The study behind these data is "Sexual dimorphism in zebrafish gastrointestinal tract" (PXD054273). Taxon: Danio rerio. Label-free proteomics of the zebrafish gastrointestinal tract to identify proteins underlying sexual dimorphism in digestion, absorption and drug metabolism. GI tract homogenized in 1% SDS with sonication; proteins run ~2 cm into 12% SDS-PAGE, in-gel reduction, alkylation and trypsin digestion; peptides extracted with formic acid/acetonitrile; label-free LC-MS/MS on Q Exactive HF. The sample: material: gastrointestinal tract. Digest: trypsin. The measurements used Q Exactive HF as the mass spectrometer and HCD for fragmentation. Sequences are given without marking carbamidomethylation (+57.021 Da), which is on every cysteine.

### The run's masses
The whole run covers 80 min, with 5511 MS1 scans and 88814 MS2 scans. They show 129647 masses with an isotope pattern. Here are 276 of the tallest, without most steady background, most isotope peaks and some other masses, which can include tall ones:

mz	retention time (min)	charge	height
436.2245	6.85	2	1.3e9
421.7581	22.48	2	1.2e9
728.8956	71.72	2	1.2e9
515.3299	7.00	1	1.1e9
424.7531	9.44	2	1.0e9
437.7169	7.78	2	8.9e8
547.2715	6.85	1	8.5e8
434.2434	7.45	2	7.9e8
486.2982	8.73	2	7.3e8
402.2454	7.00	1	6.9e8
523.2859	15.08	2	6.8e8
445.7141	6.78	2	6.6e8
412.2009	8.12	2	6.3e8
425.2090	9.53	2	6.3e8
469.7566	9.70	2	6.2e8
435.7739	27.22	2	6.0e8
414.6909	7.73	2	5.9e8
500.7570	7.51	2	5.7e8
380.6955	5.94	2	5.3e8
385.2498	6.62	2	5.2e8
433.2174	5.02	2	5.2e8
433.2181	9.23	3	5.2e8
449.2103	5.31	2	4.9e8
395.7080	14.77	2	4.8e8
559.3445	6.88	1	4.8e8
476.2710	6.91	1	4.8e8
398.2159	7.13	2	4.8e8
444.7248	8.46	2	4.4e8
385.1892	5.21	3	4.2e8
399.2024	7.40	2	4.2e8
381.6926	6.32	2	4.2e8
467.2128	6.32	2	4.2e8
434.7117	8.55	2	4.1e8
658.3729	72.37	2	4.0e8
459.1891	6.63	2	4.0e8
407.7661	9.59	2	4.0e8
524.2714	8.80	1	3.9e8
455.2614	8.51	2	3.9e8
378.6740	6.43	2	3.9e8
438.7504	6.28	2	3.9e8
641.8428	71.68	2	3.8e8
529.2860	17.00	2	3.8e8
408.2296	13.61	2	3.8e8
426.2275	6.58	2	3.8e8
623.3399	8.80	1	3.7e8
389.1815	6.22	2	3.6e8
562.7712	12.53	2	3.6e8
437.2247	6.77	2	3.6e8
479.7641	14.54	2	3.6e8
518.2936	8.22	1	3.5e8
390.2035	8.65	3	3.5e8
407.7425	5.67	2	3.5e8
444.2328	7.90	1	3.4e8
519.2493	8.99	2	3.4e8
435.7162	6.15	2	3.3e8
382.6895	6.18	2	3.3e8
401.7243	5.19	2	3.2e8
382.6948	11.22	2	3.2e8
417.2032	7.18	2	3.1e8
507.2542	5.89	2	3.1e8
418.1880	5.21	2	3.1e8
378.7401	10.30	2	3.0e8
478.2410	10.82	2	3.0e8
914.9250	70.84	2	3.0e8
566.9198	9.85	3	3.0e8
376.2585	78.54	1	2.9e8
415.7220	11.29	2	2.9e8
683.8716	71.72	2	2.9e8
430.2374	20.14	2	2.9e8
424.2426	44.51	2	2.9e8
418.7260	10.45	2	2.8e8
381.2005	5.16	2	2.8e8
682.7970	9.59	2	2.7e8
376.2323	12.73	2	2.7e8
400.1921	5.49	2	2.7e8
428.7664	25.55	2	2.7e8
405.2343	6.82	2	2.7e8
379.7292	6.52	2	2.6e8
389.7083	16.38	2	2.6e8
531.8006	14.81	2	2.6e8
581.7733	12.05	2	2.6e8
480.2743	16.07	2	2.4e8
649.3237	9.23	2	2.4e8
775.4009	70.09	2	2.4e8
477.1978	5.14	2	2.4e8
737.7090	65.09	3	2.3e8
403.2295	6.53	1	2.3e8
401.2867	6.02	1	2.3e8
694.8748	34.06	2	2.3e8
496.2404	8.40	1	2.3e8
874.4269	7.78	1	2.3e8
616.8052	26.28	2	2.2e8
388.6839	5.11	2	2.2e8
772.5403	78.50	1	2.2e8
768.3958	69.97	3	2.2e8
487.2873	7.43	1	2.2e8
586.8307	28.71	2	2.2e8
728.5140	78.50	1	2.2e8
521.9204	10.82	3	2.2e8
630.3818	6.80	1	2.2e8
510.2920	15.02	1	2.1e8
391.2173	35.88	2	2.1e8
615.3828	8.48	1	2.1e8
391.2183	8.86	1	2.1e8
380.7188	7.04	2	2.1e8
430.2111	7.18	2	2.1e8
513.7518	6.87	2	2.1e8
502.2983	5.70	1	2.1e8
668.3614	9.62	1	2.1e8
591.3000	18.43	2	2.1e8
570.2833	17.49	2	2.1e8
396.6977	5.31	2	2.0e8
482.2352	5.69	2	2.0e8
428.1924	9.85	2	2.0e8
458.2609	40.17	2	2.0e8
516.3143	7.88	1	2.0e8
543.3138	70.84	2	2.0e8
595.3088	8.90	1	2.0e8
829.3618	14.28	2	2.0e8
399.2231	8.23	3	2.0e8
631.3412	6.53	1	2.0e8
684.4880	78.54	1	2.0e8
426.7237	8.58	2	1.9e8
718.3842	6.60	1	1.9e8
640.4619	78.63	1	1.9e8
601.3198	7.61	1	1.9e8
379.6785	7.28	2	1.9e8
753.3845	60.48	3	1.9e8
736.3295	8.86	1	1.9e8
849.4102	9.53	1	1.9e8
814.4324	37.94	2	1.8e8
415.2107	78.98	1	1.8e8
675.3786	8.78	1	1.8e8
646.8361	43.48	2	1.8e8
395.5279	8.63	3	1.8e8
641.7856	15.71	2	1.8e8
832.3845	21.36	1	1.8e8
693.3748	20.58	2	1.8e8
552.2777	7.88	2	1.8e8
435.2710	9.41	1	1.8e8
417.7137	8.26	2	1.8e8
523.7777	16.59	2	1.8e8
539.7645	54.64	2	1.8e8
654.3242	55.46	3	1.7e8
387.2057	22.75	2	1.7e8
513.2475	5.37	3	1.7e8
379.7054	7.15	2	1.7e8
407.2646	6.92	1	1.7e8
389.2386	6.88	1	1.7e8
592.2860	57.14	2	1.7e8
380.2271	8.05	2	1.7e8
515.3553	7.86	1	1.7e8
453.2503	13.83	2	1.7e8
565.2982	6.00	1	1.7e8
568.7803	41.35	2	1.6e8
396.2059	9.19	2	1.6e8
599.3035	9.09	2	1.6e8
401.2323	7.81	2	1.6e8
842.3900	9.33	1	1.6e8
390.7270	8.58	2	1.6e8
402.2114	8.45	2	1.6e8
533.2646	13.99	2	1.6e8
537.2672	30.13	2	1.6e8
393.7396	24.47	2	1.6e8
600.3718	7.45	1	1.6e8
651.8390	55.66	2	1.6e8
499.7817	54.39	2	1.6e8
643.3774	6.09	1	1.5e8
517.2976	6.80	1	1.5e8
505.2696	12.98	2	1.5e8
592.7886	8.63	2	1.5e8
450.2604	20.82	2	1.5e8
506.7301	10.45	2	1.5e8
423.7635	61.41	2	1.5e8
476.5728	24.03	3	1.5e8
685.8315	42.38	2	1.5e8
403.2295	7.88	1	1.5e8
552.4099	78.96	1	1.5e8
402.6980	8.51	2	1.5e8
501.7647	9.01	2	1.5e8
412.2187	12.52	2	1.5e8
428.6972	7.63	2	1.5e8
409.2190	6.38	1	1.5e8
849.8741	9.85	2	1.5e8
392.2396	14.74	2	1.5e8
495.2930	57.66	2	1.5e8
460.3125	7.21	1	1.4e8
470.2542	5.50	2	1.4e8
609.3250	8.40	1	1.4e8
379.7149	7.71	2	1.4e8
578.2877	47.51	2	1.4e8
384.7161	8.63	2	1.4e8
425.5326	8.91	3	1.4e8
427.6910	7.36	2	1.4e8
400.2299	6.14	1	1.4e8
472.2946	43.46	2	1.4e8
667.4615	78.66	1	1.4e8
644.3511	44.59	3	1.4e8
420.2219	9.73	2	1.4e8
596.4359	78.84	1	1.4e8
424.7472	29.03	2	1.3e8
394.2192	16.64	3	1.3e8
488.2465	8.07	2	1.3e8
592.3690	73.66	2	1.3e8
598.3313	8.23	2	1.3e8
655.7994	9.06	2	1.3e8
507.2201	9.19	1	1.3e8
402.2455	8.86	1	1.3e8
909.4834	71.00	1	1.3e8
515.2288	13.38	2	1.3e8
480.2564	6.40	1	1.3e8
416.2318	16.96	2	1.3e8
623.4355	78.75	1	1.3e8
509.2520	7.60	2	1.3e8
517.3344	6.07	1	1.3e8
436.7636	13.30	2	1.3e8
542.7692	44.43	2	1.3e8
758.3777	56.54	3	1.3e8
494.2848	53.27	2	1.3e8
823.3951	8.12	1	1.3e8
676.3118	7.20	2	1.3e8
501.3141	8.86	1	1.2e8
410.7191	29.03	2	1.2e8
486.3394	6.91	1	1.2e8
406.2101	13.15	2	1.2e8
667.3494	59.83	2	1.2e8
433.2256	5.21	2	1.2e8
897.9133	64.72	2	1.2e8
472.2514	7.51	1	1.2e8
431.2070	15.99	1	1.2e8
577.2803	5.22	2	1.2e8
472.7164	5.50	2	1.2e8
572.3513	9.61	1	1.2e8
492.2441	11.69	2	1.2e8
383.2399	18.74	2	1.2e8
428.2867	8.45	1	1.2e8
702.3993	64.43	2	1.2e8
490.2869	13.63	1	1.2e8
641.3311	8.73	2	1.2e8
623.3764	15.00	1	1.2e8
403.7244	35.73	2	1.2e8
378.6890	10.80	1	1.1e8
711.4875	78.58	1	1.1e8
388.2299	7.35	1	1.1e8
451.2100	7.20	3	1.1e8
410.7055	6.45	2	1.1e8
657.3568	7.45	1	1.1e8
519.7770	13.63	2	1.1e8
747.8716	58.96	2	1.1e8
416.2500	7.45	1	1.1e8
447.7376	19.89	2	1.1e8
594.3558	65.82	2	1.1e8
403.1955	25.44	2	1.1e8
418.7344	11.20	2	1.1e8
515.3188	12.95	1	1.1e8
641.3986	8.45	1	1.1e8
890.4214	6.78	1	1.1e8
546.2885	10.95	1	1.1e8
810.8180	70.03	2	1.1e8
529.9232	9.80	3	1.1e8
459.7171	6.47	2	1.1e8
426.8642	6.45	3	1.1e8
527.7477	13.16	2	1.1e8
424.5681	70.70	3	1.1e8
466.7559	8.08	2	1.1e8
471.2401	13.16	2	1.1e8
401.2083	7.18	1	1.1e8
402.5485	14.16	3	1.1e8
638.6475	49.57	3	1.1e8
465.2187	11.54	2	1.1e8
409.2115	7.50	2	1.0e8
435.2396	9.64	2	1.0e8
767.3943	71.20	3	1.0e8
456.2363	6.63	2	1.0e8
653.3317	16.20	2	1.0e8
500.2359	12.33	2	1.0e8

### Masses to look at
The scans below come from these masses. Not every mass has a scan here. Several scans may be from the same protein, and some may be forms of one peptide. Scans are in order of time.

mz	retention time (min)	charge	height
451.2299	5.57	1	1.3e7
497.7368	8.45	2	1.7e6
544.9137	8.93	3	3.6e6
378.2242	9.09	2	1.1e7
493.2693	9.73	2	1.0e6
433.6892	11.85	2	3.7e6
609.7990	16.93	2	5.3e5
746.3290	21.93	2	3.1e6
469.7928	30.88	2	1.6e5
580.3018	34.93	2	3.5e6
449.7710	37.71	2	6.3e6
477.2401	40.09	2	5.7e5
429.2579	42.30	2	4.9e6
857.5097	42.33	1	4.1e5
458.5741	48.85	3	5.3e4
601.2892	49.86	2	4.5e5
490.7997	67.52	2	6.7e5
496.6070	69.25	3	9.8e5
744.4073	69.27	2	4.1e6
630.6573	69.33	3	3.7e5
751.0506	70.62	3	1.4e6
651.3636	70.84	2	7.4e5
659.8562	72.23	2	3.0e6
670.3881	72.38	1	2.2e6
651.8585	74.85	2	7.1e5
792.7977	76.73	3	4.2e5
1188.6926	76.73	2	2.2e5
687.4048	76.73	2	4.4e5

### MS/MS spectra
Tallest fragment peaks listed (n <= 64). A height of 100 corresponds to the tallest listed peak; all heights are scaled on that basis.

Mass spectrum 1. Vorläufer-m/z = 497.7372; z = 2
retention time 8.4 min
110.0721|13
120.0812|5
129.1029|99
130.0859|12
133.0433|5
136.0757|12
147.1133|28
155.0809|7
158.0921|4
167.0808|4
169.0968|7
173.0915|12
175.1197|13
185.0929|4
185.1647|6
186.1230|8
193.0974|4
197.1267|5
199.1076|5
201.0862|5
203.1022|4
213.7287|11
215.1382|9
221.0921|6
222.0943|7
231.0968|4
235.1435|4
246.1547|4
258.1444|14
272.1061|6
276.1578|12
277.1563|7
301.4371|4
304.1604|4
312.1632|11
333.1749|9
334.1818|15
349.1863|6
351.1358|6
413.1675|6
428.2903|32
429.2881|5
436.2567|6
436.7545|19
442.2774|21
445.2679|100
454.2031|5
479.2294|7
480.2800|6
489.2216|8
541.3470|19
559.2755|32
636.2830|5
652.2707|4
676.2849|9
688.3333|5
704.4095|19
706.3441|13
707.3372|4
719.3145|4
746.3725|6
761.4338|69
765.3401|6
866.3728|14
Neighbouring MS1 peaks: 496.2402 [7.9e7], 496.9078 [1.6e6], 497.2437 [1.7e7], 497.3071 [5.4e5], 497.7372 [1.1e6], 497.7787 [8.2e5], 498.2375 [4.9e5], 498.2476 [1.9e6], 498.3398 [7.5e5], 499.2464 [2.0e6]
Peak identities: y1+ +K at 147.1133; y2+ +E at 276.1578; y5+ +PGE at 559.2755; y6+ +F at 706.3441; y7+ +C at 866.3728; b6+ at 719.3145; y1-H2O+ at 129.1029; y1-NH3+ at 130.0859; y2-H2O+ at 258.1444; y6-H2O+ at 688.3333; b2-NH3+ at 272.1061; prec-NH3++ at 489.2216; immonium F at 120.0812; immonium C(cam) at 133.0433
Peptide matches:
#1 KCFPGEEK, probability 0.99

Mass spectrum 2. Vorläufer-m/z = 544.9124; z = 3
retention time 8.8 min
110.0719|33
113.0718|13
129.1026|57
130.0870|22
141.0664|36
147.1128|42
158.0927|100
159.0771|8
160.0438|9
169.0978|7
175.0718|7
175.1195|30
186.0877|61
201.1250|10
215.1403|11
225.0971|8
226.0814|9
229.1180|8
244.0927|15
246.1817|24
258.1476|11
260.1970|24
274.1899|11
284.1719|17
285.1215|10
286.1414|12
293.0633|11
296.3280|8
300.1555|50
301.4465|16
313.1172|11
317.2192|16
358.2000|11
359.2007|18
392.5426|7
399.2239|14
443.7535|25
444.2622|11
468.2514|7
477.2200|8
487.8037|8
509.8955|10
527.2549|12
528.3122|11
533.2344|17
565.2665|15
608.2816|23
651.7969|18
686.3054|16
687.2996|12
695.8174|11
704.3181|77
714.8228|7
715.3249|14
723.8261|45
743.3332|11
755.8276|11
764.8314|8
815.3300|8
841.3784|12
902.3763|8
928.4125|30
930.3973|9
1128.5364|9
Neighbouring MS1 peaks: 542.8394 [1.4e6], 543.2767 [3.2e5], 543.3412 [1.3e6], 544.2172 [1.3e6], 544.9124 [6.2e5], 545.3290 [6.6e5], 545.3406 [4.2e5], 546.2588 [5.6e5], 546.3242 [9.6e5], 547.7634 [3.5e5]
Peak identities: y1+ +K at 147.1128; y2+ +H at 284.1719; y6+ at 841.3784; y9+ +SIS at 1128.5364; y10++ +S at 608.2816; y11++ +S at 651.7969; y13++ +GS at 723.8261; b2+ +NA at 186.0877; b8+ at 704.3181; b10+ +SH at 928.4125; y1-H2O+ at 129.1026; y1-NH3+ at 130.0870; y13-H2O++ at 714.8228; b3-H2O+ at 225.0971; b3-NH3+ at 226.0814; b4-NH3+ at 313.1172; b8-H2O+ at 686.3054; b8-NH3+ at 687.2996; a2+ at 158.0927; int(SS) at 175.0718; int(SI) at 201.1250; immonium H at 110.0719; y13-H2O++ 13C at 715.3249
Peptide matches:
#1 NAGSSSSISHPCYHK via the M+1 peak, probability 0.99

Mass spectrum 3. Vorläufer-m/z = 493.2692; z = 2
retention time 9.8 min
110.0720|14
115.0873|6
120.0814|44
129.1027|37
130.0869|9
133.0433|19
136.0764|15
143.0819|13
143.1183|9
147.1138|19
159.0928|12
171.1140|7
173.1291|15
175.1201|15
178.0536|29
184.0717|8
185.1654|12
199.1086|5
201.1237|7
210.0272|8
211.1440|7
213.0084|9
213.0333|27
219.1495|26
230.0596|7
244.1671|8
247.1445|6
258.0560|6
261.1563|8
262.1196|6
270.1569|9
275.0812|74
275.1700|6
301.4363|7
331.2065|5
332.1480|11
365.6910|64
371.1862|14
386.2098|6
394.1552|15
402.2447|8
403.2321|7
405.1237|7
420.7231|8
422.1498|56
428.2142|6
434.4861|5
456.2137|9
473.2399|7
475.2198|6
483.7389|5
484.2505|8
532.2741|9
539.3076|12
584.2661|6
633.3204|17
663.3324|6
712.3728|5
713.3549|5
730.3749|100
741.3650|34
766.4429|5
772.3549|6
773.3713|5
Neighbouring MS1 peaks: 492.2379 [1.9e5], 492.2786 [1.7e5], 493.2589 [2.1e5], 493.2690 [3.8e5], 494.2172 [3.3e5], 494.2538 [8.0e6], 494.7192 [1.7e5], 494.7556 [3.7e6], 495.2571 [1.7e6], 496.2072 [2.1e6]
Peak identities: y1+ +K at 147.1138; y2+ +Q at 275.1700; y3+ +Q at 403.2321; y4+ +E at 532.2741; y5+ +T at 633.3204; y6+ +P at 730.3749; y6++ at 365.6910; b2+ +AA at 143.0819; y1-H2O+ at 129.1027; y1-NH3+ at 130.0869; y6-NH3+ at 713.3549; a2+ at 115.0873; int(PTEQ) at 456.2137; int(PTEQQ) at 584.2661
Peptide matches:
#1 AAIPTEQQK, probability 0.99

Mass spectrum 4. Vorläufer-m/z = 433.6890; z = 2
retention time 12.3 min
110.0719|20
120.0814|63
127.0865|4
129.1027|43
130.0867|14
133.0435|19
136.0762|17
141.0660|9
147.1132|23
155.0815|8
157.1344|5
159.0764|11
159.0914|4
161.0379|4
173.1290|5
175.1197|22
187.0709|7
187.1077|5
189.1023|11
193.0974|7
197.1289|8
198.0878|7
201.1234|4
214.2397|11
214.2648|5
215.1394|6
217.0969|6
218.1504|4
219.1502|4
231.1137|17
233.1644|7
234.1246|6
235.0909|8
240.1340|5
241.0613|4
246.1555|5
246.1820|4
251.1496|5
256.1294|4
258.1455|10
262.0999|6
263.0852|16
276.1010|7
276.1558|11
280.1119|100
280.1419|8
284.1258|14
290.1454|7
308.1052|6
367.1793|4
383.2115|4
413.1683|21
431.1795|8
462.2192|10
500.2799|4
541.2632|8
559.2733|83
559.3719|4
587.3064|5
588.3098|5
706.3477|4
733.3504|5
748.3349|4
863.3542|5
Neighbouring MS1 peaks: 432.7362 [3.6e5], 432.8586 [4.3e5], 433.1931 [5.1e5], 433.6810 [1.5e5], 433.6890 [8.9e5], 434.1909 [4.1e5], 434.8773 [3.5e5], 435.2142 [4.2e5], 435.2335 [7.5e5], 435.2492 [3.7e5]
Relative to scan 1, the neutral mass is about 128.10 Da lighter. Recurring here: scan 1's y1+, y2+, y5+ and y6+.
Peak identities: y1+ +K at 147.1132; y2+ +E at 276.1558; y4+ +GE at 462.2192; y5+ +P at 559.2733; y5++ at 280.1419; y6+ +F at 706.3477; b2+ +CF at 308.1052; y1-H2O+ at 129.1027; y1-NH3+ at 130.0867; y2-H2O+ at 258.1455; y5-H2O+ at 541.2632; a1+ at 133.0435; a2+ at 280.1119; int(PG-CO) at 127.0865; int(PG) at 155.0815; int(GE-CO) at 159.0764; int(GE) at 187.0709; int(PGE) at 284.1258; int(PGEE) at 413.1683; immonium F at 120.0814
Peptide matches:
#1 CFPGEEK, probability 0.98

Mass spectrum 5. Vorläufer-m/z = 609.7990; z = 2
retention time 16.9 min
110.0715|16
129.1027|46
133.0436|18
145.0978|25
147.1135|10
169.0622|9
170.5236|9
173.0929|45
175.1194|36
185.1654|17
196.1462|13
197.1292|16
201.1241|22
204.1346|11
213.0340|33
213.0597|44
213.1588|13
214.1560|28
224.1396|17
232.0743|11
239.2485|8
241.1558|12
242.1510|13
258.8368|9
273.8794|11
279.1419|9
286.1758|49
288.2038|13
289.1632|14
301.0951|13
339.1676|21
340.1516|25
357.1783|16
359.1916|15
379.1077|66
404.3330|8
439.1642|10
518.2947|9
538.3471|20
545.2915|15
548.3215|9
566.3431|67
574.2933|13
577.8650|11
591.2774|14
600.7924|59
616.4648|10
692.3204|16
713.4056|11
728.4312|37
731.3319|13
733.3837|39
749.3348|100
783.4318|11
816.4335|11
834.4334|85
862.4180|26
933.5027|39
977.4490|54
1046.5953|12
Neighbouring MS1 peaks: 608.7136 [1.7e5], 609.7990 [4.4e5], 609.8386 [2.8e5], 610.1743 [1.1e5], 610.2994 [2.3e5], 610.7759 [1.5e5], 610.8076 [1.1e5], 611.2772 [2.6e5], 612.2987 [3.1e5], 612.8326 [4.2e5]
Peak identities: y1+ +R at 175.1194; y4+ +QQC at 591.2774; y5+ +T at 692.3204; y6+ +G at 749.3348; y7+ +I at 862.4180; y8+ +D at 977.4490; b2+ +QL at 242.1510; b3+ +D at 357.1783; y6-H2O+ at 731.3319; b2-H2O+ at 224.1396; b3-H2O+ at 339.1676; b3-NH3+ at 340.1516; a2+ at 214.1560; prec-H2O++ at 600.7924; immonium C(cam) at 133.0436
Peptide matches:
#1 QLDIGTQQCR, probability 0.99

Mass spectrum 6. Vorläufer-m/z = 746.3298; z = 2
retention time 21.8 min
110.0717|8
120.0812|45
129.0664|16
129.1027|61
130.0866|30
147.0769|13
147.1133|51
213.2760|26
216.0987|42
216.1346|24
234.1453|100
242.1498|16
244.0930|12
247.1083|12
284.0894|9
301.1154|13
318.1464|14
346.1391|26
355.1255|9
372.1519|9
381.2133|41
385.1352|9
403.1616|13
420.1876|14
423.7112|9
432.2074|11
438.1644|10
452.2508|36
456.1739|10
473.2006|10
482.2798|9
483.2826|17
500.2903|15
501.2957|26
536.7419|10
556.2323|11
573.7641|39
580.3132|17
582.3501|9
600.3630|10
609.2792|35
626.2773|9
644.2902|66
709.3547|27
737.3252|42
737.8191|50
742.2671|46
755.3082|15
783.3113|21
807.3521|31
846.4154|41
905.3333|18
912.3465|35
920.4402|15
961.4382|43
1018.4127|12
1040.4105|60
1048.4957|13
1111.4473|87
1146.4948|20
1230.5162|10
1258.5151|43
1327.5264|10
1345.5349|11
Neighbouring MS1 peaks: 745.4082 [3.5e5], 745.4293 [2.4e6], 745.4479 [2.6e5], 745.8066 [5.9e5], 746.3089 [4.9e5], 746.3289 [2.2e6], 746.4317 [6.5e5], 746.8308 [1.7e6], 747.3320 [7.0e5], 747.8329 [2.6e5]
Peak identities: y1+ +K at 147.1133; y2+ +S at 234.1453; y3+ +F at 381.2133; y4+ +A at 452.2508; y5+ +Q at 580.3132; y6+ +E at 709.3547; y7+ +H at 846.4154; y7++ at 423.7112; y8+ +D at 961.4382; y10++ +GQ at 573.7641; y11++ +A at 609.2792; b3+ +[Gln->pyro-Glu]-QYA at 346.1391; b4+ +G at 403.1616; b7+ +QDH at 783.3113; b8+ +E at 912.3465; b9+ +Q at 1040.4105; b10+ +A at 1111.4473; b10++ at 556.2323; b11+ +F at 1258.5151; b12+ +S at 1345.5349; y1-H2O+ at 129.1027; y1-NH3+ at 130.0866; y2-H2O+ at 216.1346; y9-NH3++ at 536.7419; b12-H2O+ at 1327.5264; a2+ at 247.1083; a3+ at 318.1464; a7+ at 755.3082; a11+ at 1230.5162; prec-H2O++ at 737.3252; prec-NH3++ at 737.8191; int(AG) at 129.0664; int(QD-CO) at 216.0987; int(QD) at 244.0930; int(GQD) at 301.1154; int(AGQD) at 372.1519; int(YAGQ) at 420.1876; immonium H at 110.0717; immonium F at 120.0812
Peptide matches:
#1 [Gln->pyro-Glu]-QYAGQDHEQAFSK, probability 0.99

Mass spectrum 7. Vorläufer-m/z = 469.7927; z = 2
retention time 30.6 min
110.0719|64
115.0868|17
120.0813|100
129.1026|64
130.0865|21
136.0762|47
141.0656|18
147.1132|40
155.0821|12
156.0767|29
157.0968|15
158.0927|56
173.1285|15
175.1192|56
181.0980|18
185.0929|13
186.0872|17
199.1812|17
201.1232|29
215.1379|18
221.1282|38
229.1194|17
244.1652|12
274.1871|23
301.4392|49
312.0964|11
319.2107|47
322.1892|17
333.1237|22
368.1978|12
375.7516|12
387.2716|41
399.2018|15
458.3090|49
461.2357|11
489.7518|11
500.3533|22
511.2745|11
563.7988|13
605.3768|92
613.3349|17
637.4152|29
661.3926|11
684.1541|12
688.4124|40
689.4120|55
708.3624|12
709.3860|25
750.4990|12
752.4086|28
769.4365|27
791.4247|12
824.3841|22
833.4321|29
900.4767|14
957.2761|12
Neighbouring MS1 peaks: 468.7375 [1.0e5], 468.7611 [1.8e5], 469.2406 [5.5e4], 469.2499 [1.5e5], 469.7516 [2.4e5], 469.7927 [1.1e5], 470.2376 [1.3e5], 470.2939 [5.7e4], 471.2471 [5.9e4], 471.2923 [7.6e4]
Peak identities: no assignments
Peptide matches: unassigned

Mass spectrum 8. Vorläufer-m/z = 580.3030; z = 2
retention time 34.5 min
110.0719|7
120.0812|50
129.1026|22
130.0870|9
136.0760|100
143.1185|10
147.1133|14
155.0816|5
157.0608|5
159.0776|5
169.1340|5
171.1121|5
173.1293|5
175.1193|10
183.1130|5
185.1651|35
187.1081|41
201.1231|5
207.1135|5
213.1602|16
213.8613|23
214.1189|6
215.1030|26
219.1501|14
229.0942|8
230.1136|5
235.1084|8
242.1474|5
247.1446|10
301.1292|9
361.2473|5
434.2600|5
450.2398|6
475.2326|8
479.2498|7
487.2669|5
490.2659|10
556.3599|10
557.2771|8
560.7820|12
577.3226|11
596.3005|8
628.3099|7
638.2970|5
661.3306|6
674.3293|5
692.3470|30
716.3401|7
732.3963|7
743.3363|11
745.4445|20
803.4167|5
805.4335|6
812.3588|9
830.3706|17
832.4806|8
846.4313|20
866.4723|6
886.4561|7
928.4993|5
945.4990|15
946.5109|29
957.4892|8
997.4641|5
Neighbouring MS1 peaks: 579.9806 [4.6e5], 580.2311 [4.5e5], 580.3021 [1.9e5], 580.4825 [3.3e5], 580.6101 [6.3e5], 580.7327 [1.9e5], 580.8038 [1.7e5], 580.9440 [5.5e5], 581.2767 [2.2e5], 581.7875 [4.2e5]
Peak identities: y1+ +K at 147.1133; y4+ +TQN at 490.2659; y6+ +EL at 732.3963; y7+ +N at 846.4313; y8+ +V at 945.4990; b2+ +DV at 215.1030; y1-H2O+ at 129.1026; y1-NH3+ at 130.0870; a2+ at 187.1081
Peptide matches:
#1 DVVNELTQNK, probability 0.99

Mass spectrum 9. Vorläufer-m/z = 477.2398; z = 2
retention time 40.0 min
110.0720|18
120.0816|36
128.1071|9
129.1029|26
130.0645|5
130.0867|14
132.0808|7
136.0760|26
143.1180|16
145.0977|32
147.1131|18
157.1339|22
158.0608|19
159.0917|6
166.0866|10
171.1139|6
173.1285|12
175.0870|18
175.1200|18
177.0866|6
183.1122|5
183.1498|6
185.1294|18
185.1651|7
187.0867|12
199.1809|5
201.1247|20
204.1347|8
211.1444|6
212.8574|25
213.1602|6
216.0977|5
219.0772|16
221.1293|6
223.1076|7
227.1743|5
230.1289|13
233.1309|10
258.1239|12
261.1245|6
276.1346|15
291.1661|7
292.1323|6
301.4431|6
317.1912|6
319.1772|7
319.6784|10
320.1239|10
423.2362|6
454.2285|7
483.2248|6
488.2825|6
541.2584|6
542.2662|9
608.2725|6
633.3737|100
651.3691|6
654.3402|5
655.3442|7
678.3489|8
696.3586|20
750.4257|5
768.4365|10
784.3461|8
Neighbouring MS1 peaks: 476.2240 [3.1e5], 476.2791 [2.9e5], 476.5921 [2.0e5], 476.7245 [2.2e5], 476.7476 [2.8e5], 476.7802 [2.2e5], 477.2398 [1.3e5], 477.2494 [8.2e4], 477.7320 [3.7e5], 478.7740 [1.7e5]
Peak identities: y1+ +K at 147.1131; y3+ +GS at 291.1661; y4+ +Y at 454.2285; y6+ +EL at 696.3586; b2+ +AW at 258.1239; y1-H2O+ at 129.1029; y1-NH3+ at 130.0867; y6-H2O+ at 678.3489; a2+ at 230.1289; immonium Y at 136.0760; immonium W at 159.0917
Peptide matches:
#1 AWELYGSK, probability 0.95

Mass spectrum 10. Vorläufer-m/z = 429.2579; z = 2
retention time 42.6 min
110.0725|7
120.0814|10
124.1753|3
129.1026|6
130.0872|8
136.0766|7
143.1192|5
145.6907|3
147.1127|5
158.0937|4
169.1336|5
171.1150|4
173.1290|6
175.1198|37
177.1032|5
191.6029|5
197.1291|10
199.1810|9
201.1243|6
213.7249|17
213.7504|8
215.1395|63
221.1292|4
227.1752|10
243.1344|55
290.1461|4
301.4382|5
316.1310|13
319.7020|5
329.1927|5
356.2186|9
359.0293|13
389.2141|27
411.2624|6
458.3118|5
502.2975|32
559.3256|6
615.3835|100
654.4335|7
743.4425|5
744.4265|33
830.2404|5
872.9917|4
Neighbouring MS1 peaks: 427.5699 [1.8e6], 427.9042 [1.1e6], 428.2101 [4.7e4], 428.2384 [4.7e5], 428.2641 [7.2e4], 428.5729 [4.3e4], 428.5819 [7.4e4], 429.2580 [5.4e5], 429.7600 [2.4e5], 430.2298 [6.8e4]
Peak identities: y1+ +R at 175.1198; y2+ +D at 290.1461; y3+ +V at 389.2141; y4+ +L at 502.2975; y5+ +L at 615.3835; y6+ +E at 744.4265; b2+ +LE at 243.1344; b3+ +L at 356.2186; y1-NH3+ at 158.0937; a2+ at 215.1395; int(LL-CO) at 199.1810; int(LL) at 227.1752
Peptide matches:
#1 LELLVDR, probability 0.95

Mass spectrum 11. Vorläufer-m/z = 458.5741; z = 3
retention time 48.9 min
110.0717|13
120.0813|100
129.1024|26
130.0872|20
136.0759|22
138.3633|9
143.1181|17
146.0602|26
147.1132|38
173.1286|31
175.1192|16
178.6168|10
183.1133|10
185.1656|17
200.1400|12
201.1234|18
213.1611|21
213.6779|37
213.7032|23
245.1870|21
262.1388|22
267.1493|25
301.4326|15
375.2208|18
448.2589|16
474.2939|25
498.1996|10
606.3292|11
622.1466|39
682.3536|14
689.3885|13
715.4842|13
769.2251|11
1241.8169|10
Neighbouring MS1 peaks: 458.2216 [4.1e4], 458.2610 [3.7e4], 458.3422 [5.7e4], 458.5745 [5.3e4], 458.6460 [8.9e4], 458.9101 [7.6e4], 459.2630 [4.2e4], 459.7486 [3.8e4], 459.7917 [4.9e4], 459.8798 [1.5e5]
Peak identities: no assignments
Peptide matches: not identified

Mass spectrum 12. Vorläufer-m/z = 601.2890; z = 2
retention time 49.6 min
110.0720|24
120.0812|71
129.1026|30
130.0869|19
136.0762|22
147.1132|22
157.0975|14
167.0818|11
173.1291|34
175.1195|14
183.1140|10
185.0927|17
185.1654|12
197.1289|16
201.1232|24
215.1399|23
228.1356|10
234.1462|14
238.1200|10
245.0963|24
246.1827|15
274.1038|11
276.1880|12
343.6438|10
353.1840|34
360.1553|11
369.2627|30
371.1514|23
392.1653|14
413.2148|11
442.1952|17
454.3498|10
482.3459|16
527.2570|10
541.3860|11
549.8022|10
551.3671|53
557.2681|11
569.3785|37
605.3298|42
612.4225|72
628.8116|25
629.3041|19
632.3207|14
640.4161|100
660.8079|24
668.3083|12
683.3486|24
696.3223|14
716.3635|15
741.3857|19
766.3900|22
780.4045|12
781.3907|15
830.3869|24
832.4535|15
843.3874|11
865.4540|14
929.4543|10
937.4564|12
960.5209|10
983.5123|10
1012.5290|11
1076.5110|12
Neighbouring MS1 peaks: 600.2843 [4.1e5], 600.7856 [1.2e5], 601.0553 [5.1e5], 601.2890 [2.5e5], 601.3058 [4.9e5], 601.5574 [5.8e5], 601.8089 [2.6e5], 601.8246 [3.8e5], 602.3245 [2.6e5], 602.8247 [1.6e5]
Peak identities: y1+ +R at 175.1195; y5+ at 696.3223; y6+ +F at 843.3874; b2+ +SL at 201.1232; y5-CH4SO+ at 632.3207; y8-CH4SO+ at 937.4564; b2-H2O+ at 183.1140; a2+ at 173.1291; immonium F at 120.0812
Peptide matches:
#1 SLSAFTLCM[Oxidation]R, probability 0.55

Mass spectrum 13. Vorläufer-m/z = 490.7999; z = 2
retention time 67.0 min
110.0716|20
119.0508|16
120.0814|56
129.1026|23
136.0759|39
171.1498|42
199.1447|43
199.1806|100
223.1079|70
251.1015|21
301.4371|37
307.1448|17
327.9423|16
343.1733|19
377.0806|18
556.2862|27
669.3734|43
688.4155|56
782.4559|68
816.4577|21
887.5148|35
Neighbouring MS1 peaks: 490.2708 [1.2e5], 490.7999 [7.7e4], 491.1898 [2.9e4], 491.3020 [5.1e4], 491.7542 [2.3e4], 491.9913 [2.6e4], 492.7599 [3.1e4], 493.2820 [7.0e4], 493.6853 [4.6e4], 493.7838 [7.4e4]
Peak identities: y4+ at 556.2862; y5+ +L at 669.3734; y6+ +I at 782.4559; b2+ +VV at 199.1447; a2+ at 171.1498; immonium F at 120.0814; immonium Y at 136.0759
Peptide matches:
#1 VVILFAYR, probability 0.90

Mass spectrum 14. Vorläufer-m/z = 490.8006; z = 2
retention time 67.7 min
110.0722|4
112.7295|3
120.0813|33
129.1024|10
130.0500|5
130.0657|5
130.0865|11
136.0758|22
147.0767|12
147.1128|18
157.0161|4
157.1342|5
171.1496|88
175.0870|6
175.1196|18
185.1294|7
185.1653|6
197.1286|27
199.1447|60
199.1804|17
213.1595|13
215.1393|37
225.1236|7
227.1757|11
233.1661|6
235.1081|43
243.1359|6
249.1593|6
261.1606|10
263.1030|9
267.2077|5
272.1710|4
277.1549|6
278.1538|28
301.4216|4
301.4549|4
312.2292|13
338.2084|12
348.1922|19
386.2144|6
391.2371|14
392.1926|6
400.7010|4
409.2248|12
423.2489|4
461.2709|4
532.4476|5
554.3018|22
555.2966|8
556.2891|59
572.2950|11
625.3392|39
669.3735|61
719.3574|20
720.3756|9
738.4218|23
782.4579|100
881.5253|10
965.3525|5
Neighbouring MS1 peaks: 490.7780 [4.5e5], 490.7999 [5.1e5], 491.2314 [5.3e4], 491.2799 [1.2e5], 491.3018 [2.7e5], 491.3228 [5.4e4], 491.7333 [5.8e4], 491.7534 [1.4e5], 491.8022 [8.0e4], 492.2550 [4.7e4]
The same precursor as scan 13. The peaks in common include scan 13's b2+, y4+, y5+ and y6+.
Peak identities: y1+ +R at 175.1196; y3+ +AY at 409.2248; y4+ +F at 556.2891; y5+ +L at 669.3735; y6+ +I at 782.4579; y7+ +V at 881.5253; b2+ +VV at 199.1447; b3+ +I at 312.2292; y3-NH3+ at 392.1926; a2+ at 171.1496; int(VI-CO) at 185.1653; int(IL-CO) at 199.1804; int(VI) at 213.1595; int(IL) at 227.1757; int(LF-CO) at 233.1661; int(AY) at 235.1081; int(LF) at 261.1606; immonium F at 120.0813; immonium Y at 136.0758
Peptide matches:
#1 VVILFAYR, probability 0.99

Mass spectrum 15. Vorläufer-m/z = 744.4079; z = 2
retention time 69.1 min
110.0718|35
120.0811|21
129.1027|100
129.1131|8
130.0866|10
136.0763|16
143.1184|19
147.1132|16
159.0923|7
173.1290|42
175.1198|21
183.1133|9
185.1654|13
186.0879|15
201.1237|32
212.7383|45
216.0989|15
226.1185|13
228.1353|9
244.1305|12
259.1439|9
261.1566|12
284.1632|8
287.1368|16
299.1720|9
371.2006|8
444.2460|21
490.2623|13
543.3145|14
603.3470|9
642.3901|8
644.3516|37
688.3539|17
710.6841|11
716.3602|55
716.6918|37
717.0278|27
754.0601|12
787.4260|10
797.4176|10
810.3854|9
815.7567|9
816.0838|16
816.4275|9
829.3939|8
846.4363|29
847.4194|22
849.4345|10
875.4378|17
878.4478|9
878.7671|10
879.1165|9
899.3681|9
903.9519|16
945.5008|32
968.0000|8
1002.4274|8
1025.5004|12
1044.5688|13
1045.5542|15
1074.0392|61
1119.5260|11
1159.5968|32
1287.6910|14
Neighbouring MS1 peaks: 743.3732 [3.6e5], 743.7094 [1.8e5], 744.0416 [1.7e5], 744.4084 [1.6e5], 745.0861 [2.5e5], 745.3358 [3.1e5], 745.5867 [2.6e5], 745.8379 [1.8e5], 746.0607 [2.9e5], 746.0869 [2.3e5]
Compared with scan 8, the neutral mass is about 328.21 Da heavier. The peaks in common include that scan's y1+, y4+, y7+ and y8+. Moved by the same mass: that scan's b2+ to 543.3145 (b5+ here).
Peak identities: y1+ +K at 147.1132; y2+ +N at 261.1566; y4+ +TQ at 490.2623; y5+ +L at 603.3470; y7+ +NE at 846.4363; y8+ +V at 945.5008; y9+ +V at 1044.5688; y10+ +D at 1159.5968; y11+ +K at 1287.6910; y11++ at 644.3516; b2+ +SL at 201.1237; b4+ +KD at 444.2460; b5+ +V at 543.3145; y1-H2O+ at 129.1027; y1-NH3+ at 130.0866; y2-NH3+ at 244.1305; b2-H2O+ at 183.1133; a2+ at 173.1290
Peptide matches:
#1 SLKDVVNELTQNK, probability 0.99

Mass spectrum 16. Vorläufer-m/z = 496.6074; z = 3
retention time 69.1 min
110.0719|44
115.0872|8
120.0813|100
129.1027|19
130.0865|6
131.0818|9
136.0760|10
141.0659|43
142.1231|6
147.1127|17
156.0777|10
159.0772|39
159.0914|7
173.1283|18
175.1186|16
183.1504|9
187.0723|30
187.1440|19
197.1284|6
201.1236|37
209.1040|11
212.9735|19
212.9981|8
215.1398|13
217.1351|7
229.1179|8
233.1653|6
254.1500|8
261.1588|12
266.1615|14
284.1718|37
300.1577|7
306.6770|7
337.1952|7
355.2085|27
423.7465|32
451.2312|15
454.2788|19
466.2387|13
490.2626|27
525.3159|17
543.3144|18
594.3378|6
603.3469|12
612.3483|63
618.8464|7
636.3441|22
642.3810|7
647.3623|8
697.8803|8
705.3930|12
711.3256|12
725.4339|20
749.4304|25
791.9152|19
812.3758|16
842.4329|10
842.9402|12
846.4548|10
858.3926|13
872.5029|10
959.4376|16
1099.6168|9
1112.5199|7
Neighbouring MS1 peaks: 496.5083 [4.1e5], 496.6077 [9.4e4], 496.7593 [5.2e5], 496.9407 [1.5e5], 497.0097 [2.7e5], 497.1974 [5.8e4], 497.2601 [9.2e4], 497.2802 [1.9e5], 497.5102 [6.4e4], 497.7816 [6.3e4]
Same neutral mass as scan 15, in a different charge state and at about the same time. Shared peaks include that scan's b2+, b5+, y1+, y2+, y4+ and y5+.
Peak identities: y1+ +K at 147.1127; y2+ +N at 261.1588; y2++ at 131.0818; y4+ +TQ at 490.2626; y5+ +L at 603.3469; b2+ +SL at 201.1236; b5+ +KDV at 543.3144; b6+ +V at 642.3810; y1-H2O+ at 129.1027; y1-NH3+ at 130.0865; a2+ at 173.1283
Peptide matches:
#1 SLKDVVNELTQNK, probability 0.99
Apparently also in the isolation window: ADLTGMTGHGGLFLSAVAHK (4+), giving b2+ at 187.0723; y2+ at 284.1718; b3+ at 300.1577; y3+ at 355.2085; y4+ at 454.2788; y5+ at 525.3159; y6+ at 612.3483; y7+ at 725.4339; y8+ at 872.5029

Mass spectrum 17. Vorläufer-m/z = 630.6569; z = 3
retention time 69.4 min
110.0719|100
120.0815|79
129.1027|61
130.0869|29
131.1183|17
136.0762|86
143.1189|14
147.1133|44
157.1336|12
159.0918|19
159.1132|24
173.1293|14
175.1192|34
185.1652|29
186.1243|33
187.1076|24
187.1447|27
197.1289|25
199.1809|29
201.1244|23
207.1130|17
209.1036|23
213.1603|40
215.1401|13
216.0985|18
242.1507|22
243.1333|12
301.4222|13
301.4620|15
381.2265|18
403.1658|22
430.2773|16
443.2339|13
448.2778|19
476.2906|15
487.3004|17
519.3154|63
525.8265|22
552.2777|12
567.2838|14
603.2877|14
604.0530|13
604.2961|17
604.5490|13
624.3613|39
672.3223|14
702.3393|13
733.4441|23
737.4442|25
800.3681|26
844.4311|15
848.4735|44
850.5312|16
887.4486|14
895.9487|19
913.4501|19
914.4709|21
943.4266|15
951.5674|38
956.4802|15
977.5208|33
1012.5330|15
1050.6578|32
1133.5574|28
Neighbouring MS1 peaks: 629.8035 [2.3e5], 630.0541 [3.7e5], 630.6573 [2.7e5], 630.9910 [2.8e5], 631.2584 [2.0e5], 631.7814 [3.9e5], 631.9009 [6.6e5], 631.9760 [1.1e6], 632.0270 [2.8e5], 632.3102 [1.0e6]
Peak identities: y1+ +K at 147.1133; y4+ +STI at 448.2778; y5+ +A at 519.3154; y7+ +TL at 733.4441; y8+ +D at 848.4735; y9+ +E at 977.5208; y16++ at 895.9487; b2+ +VS at 187.1076; b7+ at 800.3681; b8+ +L at 913.4501; y1-H2O+ at 129.1027; y1-NH3+ at 130.0869; y16-NH3++ at 887.4486; a2+ at 159.1132; immonium H at 110.0719; immonium F at 120.0815
Peptide matches:
#1 VSQNHSFLEDTLASTIK, probability 0.99

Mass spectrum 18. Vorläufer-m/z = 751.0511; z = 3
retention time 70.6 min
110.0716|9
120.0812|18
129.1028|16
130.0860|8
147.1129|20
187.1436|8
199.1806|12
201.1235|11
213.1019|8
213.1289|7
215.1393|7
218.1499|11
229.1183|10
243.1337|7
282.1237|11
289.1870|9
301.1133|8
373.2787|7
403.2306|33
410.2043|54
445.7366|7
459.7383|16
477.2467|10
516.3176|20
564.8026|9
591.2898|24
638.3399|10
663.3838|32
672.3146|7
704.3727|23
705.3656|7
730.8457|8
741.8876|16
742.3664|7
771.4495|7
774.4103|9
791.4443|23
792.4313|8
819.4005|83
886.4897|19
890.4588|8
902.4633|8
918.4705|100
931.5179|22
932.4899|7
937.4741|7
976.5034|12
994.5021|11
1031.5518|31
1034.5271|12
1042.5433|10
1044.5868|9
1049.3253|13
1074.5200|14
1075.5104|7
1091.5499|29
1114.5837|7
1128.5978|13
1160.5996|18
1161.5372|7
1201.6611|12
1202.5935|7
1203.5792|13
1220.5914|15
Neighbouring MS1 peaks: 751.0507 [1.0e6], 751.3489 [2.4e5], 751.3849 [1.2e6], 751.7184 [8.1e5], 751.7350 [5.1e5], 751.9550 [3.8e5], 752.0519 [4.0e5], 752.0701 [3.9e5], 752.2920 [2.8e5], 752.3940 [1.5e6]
Peak identities: y1+ +K at 147.1129; y6+ at 705.3656; y8+ +LN at 932.4899; b8+ at 918.4705; y1-H2O+ at 129.1028; y1-NH3+ at 130.0860; y9-H2O+ at 1042.5433; y15-NH3++ at 902.4633; immonium F at 120.0812
Peptide matches:
#1 [Carbamyl]-SAQTNLFISWQLNDKSDLK, probability 0.15
#2 LTLHGLQQYYCKLKDNEK, probability 0.15
Different peptides fit this precursor.

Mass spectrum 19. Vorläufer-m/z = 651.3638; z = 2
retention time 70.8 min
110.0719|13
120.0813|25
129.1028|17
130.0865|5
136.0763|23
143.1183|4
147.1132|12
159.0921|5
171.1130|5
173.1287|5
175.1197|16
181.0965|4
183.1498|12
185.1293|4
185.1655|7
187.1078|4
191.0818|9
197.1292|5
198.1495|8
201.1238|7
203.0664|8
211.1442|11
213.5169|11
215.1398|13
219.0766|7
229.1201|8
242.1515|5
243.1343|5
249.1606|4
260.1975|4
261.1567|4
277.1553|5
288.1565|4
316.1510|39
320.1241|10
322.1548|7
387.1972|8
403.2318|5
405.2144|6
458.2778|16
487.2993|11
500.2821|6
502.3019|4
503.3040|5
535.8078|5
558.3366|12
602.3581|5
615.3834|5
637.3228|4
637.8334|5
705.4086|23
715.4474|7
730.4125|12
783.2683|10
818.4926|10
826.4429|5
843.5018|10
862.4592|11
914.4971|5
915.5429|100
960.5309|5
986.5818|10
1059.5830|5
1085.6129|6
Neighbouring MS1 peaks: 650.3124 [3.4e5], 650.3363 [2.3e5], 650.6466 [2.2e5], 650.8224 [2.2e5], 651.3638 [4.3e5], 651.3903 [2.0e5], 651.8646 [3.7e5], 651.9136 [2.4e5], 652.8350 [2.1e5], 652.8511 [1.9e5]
Peak identities: y1+ +R at 175.1197; y5+ at 487.2993; y6+ +A at 558.3366; y7+ +F at 705.4086; y8+ +L at 818.4926; y9+ +P at 915.5429; y9++ at 458.2778; y10+ +A at 986.5818; b2+ +SD at 203.0664; b3+ +L at 316.1510; a3+ at 288.1565; int(PL-CO) at 183.1498; int(LA) at 185.1293; int(DL-CO) at 201.1238; int(PL) at 211.1442; int(DL) at 229.1201; int(GAI) at 242.1515; immonium F at 120.0813
Peptide matches:
#1 SDLAPLFAGAIAR, probability 0.99

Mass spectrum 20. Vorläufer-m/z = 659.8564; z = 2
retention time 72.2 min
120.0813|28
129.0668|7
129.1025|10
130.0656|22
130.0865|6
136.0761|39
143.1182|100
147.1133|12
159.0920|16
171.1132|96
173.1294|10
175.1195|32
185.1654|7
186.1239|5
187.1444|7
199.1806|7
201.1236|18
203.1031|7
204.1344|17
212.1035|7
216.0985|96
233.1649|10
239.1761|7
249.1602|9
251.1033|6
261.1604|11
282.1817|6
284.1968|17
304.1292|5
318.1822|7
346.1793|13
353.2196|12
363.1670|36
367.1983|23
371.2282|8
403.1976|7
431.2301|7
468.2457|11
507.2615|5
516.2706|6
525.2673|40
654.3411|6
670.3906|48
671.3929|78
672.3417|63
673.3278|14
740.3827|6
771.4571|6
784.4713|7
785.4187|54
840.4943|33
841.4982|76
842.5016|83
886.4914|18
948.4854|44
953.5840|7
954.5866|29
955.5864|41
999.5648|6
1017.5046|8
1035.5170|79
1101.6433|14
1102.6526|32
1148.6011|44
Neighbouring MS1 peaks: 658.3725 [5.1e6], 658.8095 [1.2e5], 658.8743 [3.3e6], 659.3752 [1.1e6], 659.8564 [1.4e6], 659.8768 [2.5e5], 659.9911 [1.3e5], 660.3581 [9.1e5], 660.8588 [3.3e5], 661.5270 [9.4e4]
Peak identities: y1+ +K at 147.1133; y2+ +G at 204.1344; y3+ +Y at 367.1983; y4+ +T at 468.2457; y5+ +G at 525.2673; y6+ +F at 672.3417; y7+ +I at 785.4187; y8+ +Y at 948.4854; y9+ +S at 1035.5170; y10+ +L at 1148.6011; b2+ +AV at 171.1132; b3+ +L at 284.1968; b4+ +S at 371.2282; y1-H2O+ at 129.1025; y1-NH3+ at 130.0865; y2-H2O+ at 186.1239; y5-H2O+ at 507.2615; y9-H2O+ at 1017.5046; b4-H2O+ at 353.2196; a2+ at 143.1182; int(LS-CO) at 173.1294; int(LS) at 201.1236; int(IF-CO) at 233.1649; int(SY) at 251.1033; int(IF) at 261.1604; int(IFG) at 318.1822; immonium F at 120.0813; immonium Y at 136.0761
Peptide matches:
#1 AVLSYIFGTYGK, probability 0.99
Apparently also in the isolation window: TNFLGLPALVDR (2+), giving y1+ at 175.1195; b2+ at 216.0985; b3+ at 363.1670; y6+ at 670.3906; y8+ at 840.4943; y9+ at 953.5840

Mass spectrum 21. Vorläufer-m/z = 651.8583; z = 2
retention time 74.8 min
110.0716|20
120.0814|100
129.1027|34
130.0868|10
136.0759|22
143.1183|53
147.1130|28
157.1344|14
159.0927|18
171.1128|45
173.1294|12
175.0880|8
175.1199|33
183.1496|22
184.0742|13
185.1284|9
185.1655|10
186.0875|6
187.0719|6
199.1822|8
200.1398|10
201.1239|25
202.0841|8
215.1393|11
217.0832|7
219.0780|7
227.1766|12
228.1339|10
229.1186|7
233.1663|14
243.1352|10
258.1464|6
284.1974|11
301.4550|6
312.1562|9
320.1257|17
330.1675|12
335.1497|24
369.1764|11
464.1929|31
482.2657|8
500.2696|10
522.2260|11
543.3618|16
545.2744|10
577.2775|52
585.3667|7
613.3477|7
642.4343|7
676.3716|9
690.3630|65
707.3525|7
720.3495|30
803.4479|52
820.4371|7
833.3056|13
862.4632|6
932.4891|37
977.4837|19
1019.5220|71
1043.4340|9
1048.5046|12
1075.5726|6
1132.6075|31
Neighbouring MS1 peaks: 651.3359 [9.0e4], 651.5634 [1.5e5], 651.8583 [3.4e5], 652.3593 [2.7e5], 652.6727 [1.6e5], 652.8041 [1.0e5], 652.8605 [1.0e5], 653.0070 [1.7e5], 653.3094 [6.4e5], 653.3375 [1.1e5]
Peak identities: y1+ +R at 175.1199; y2+ +C at 335.1497; y3+ +E at 464.1929; y4+ +L at 577.2775; y5+ +L at 690.3630; y6+ +L at 803.4479; y7+ +E at 932.4891; y8+ +S at 1019.5220; y9+ +L at 1132.6075; b2+ +GI at 171.1128; b3+ +L at 284.1974; b5+ +SE at 500.2696; b5-H2O+ at 482.2657; a2+ at 143.1183; int(LS-CO) at 173.1294; int(IL-CO) at 199.1822; int(LS) at 201.1239; int(EL-CO) at 215.1393; int(SE) at 217.0832; int(IL) at 227.1766; int(EL) at 243.1352; int(LSE-H2O) at 312.1562; int(LSE) at 330.1675
Peptide matches:
#1 GILSELLLECR, probability 0.99

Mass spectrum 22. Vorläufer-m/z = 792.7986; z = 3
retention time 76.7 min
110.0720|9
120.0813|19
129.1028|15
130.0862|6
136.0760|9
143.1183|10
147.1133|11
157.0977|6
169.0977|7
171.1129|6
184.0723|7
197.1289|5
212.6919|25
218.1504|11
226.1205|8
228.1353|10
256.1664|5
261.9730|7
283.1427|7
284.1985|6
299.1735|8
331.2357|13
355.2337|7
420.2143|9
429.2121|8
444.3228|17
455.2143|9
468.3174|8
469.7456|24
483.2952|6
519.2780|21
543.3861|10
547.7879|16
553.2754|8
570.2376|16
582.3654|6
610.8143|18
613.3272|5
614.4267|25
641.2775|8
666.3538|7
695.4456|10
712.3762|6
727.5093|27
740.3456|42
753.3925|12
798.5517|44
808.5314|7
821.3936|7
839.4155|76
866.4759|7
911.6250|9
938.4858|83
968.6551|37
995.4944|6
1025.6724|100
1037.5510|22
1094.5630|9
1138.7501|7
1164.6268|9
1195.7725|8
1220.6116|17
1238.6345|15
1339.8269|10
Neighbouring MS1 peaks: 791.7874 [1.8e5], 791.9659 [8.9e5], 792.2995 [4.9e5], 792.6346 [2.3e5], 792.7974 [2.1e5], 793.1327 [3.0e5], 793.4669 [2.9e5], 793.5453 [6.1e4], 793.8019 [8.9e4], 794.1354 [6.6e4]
Peak identities: y1+ +K at 147.1133; y2+ +A at 218.1504; y3+ +L at 331.2357; y4+ +L at 444.3228; y5+ +V at 543.3861; y6+ +A at 614.4267; y7+ +I at 727.5093; y8+ +A at 798.5517; y9+ +L at 911.6250; y10+ +G at 968.6551; y11+ +G at 1025.6724; y12+ +I at 1138.7501; y13+ +G at 1195.7725; y15+ +GS at 1339.8269; b2+ +VP at 197.1289; b7+ at 740.3456; b8+ +V at 839.4155; b9+ +V at 938.4858; b10+ +V at 1037.5510; b11+ +G at 1094.5630; b13+ +SG at 1238.6345; y1-H2O+ at 129.1028; y1-NH3+ at 130.0862; b8-H2O+ at 821.3936; b13-H2O+ at 1220.6116; int(AV-CO) at 143.1183; int(VG) at 157.0977; int(AV) at 171.1129; int(GIG) at 228.1353; int(VVG) at 256.1664; int(IAV) at 284.1985; int(GGLA) at 299.1735; int(VVVG) at 355.2337; int(PEDL) at 455.2143; int(PEDLD) at 570.2376; int(PEDLDA) at 641.2775
Peptide matches:
#1 VPEDLDAVVVGSGIGGLAIAVLLAK, probability 0.95

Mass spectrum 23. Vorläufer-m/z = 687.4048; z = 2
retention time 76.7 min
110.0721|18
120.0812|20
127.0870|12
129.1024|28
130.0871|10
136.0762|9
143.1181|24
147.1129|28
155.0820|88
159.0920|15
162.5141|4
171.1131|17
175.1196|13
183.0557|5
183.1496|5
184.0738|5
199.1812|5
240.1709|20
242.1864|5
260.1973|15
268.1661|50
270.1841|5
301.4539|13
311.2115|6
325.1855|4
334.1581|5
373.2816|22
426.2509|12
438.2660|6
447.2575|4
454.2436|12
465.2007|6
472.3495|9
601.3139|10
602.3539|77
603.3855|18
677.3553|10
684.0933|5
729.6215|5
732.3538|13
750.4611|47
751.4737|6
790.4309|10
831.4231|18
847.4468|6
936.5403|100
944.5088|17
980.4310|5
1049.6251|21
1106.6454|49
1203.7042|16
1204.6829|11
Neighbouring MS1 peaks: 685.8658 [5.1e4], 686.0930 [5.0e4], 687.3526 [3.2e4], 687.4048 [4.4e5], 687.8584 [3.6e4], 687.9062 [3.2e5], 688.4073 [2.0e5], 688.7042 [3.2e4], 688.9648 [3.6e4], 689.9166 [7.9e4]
Peak identities: y1+ +K at 147.1129; y2+ +L at 260.1973; y3+ +L at 373.2816; y4+ +V at 472.3495; y5+ +M at 603.3855; y6+ +F at 750.4611; y7+ +W at 936.5403; y8+ +I at 1049.6251; y9+ +G at 1106.6454; y10+ +P at 1203.7042; y10++ at 602.3539; b2+ +VA at 171.1131; b3+ +P at 268.1661; b4+ +G at 325.1855; y1-H2O+ at 129.1024; y1-NH3+ at 130.0871; y2-H2O+ at 242.1864; a2+ at 143.1181; a3+ at 240.1709; int(PG-CO) at 127.0870; int(PG) at 155.0820; int(WF) at 334.1581; int(PGIW) at 454.2436; int(PGIWF) at 601.3139; int(PGIWFM) at 732.3538; immonium F at 120.0812; immonium W at 159.0920
Peptide matches:
#1 VAPGIWFMVLLK, probability 0.99

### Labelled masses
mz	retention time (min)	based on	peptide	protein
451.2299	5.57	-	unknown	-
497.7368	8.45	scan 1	KCFPGEEK	retsat
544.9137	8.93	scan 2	NAGSSSSISHPCYHK via the M+1 peak	entpd8
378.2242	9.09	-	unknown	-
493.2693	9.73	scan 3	AAIPTEQQK	entpd8
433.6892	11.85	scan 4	CFPGEEK	retsat
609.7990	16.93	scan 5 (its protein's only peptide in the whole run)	QLDIGTQQCR	ndufa6 (rests on one peptide)
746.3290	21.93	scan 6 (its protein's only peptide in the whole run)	[Gln->pyro-Glu]-QYAGQDHEQAFSK	sigmar1 (rests on one peptide)
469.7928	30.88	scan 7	unknown	-
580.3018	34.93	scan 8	DVVNELTQNK	retsat
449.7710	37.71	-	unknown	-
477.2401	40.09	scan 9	AWELYGSK	gss
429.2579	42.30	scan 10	LELLVDR	crp3
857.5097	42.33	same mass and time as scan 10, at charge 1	LELLVDR	crp3
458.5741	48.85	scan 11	unknown	-
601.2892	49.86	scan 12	SLSAFTLCM[Oxidation]R (uncertain)	crp3, if the peptide is right
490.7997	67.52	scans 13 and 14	VVILFAYR	crp3
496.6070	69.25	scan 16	SLKDVVNELTQNK	a variant or close relative of retsat
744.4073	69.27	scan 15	SLKDVVNELTQNK	a variant or close relative of retsat
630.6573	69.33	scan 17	VSQNHSFLEDTLASTIK	gss
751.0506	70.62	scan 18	[Carbamyl]-SAQTNLFISWQLNDKSDLK (only a guess)	itgae.2, if the peptide is right
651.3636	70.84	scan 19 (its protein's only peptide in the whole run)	SDLAPLFAGAIAR	slc25a40 (rests on one peptide)
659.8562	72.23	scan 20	AVLSYIFGTYGK	retsat
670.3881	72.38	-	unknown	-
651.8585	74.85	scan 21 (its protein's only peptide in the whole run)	GILSELLLECR	tnfaip8l3 (rests on one peptide)
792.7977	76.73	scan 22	VPEDLDAVVVGSGIGGLAIAVLLAK	retsat
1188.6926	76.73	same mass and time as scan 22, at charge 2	VPEDLDAVVVGSGIGGLAIAVLLAK	retsat
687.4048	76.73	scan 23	VAPGIWFMVLLK	a variant or close relative of retsat

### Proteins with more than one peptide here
- Scans 1, 4, 8, 15, 16, 20, 22 and 23: 7 peptides of All-trans-retinol 13,14-reductase (retsat, Q5BLE8) or of its close relatives.
- Scans 2 and 3: 2 peptides of Ectonucleoside triphosphate diphosphohydrolase 8 isoform X1 (entpd8, A0AC58JR11). These scans cover residues 107-115 and 262-276 of its 496 residues.
- Scans 9 and 17: 2 peptides of Glutathione synthetase (gss, Q5XJT8). These scans cover residues 79-95 and 195-202 of its 475 residues.
- Scans 10, 13 and 14: 2 peptides of C-reactive protein 3 isoform X1 (crp3, A0AB32TJM2). These scans cover residues 244-258 of its 410 residues. Scan 12 may belong here too.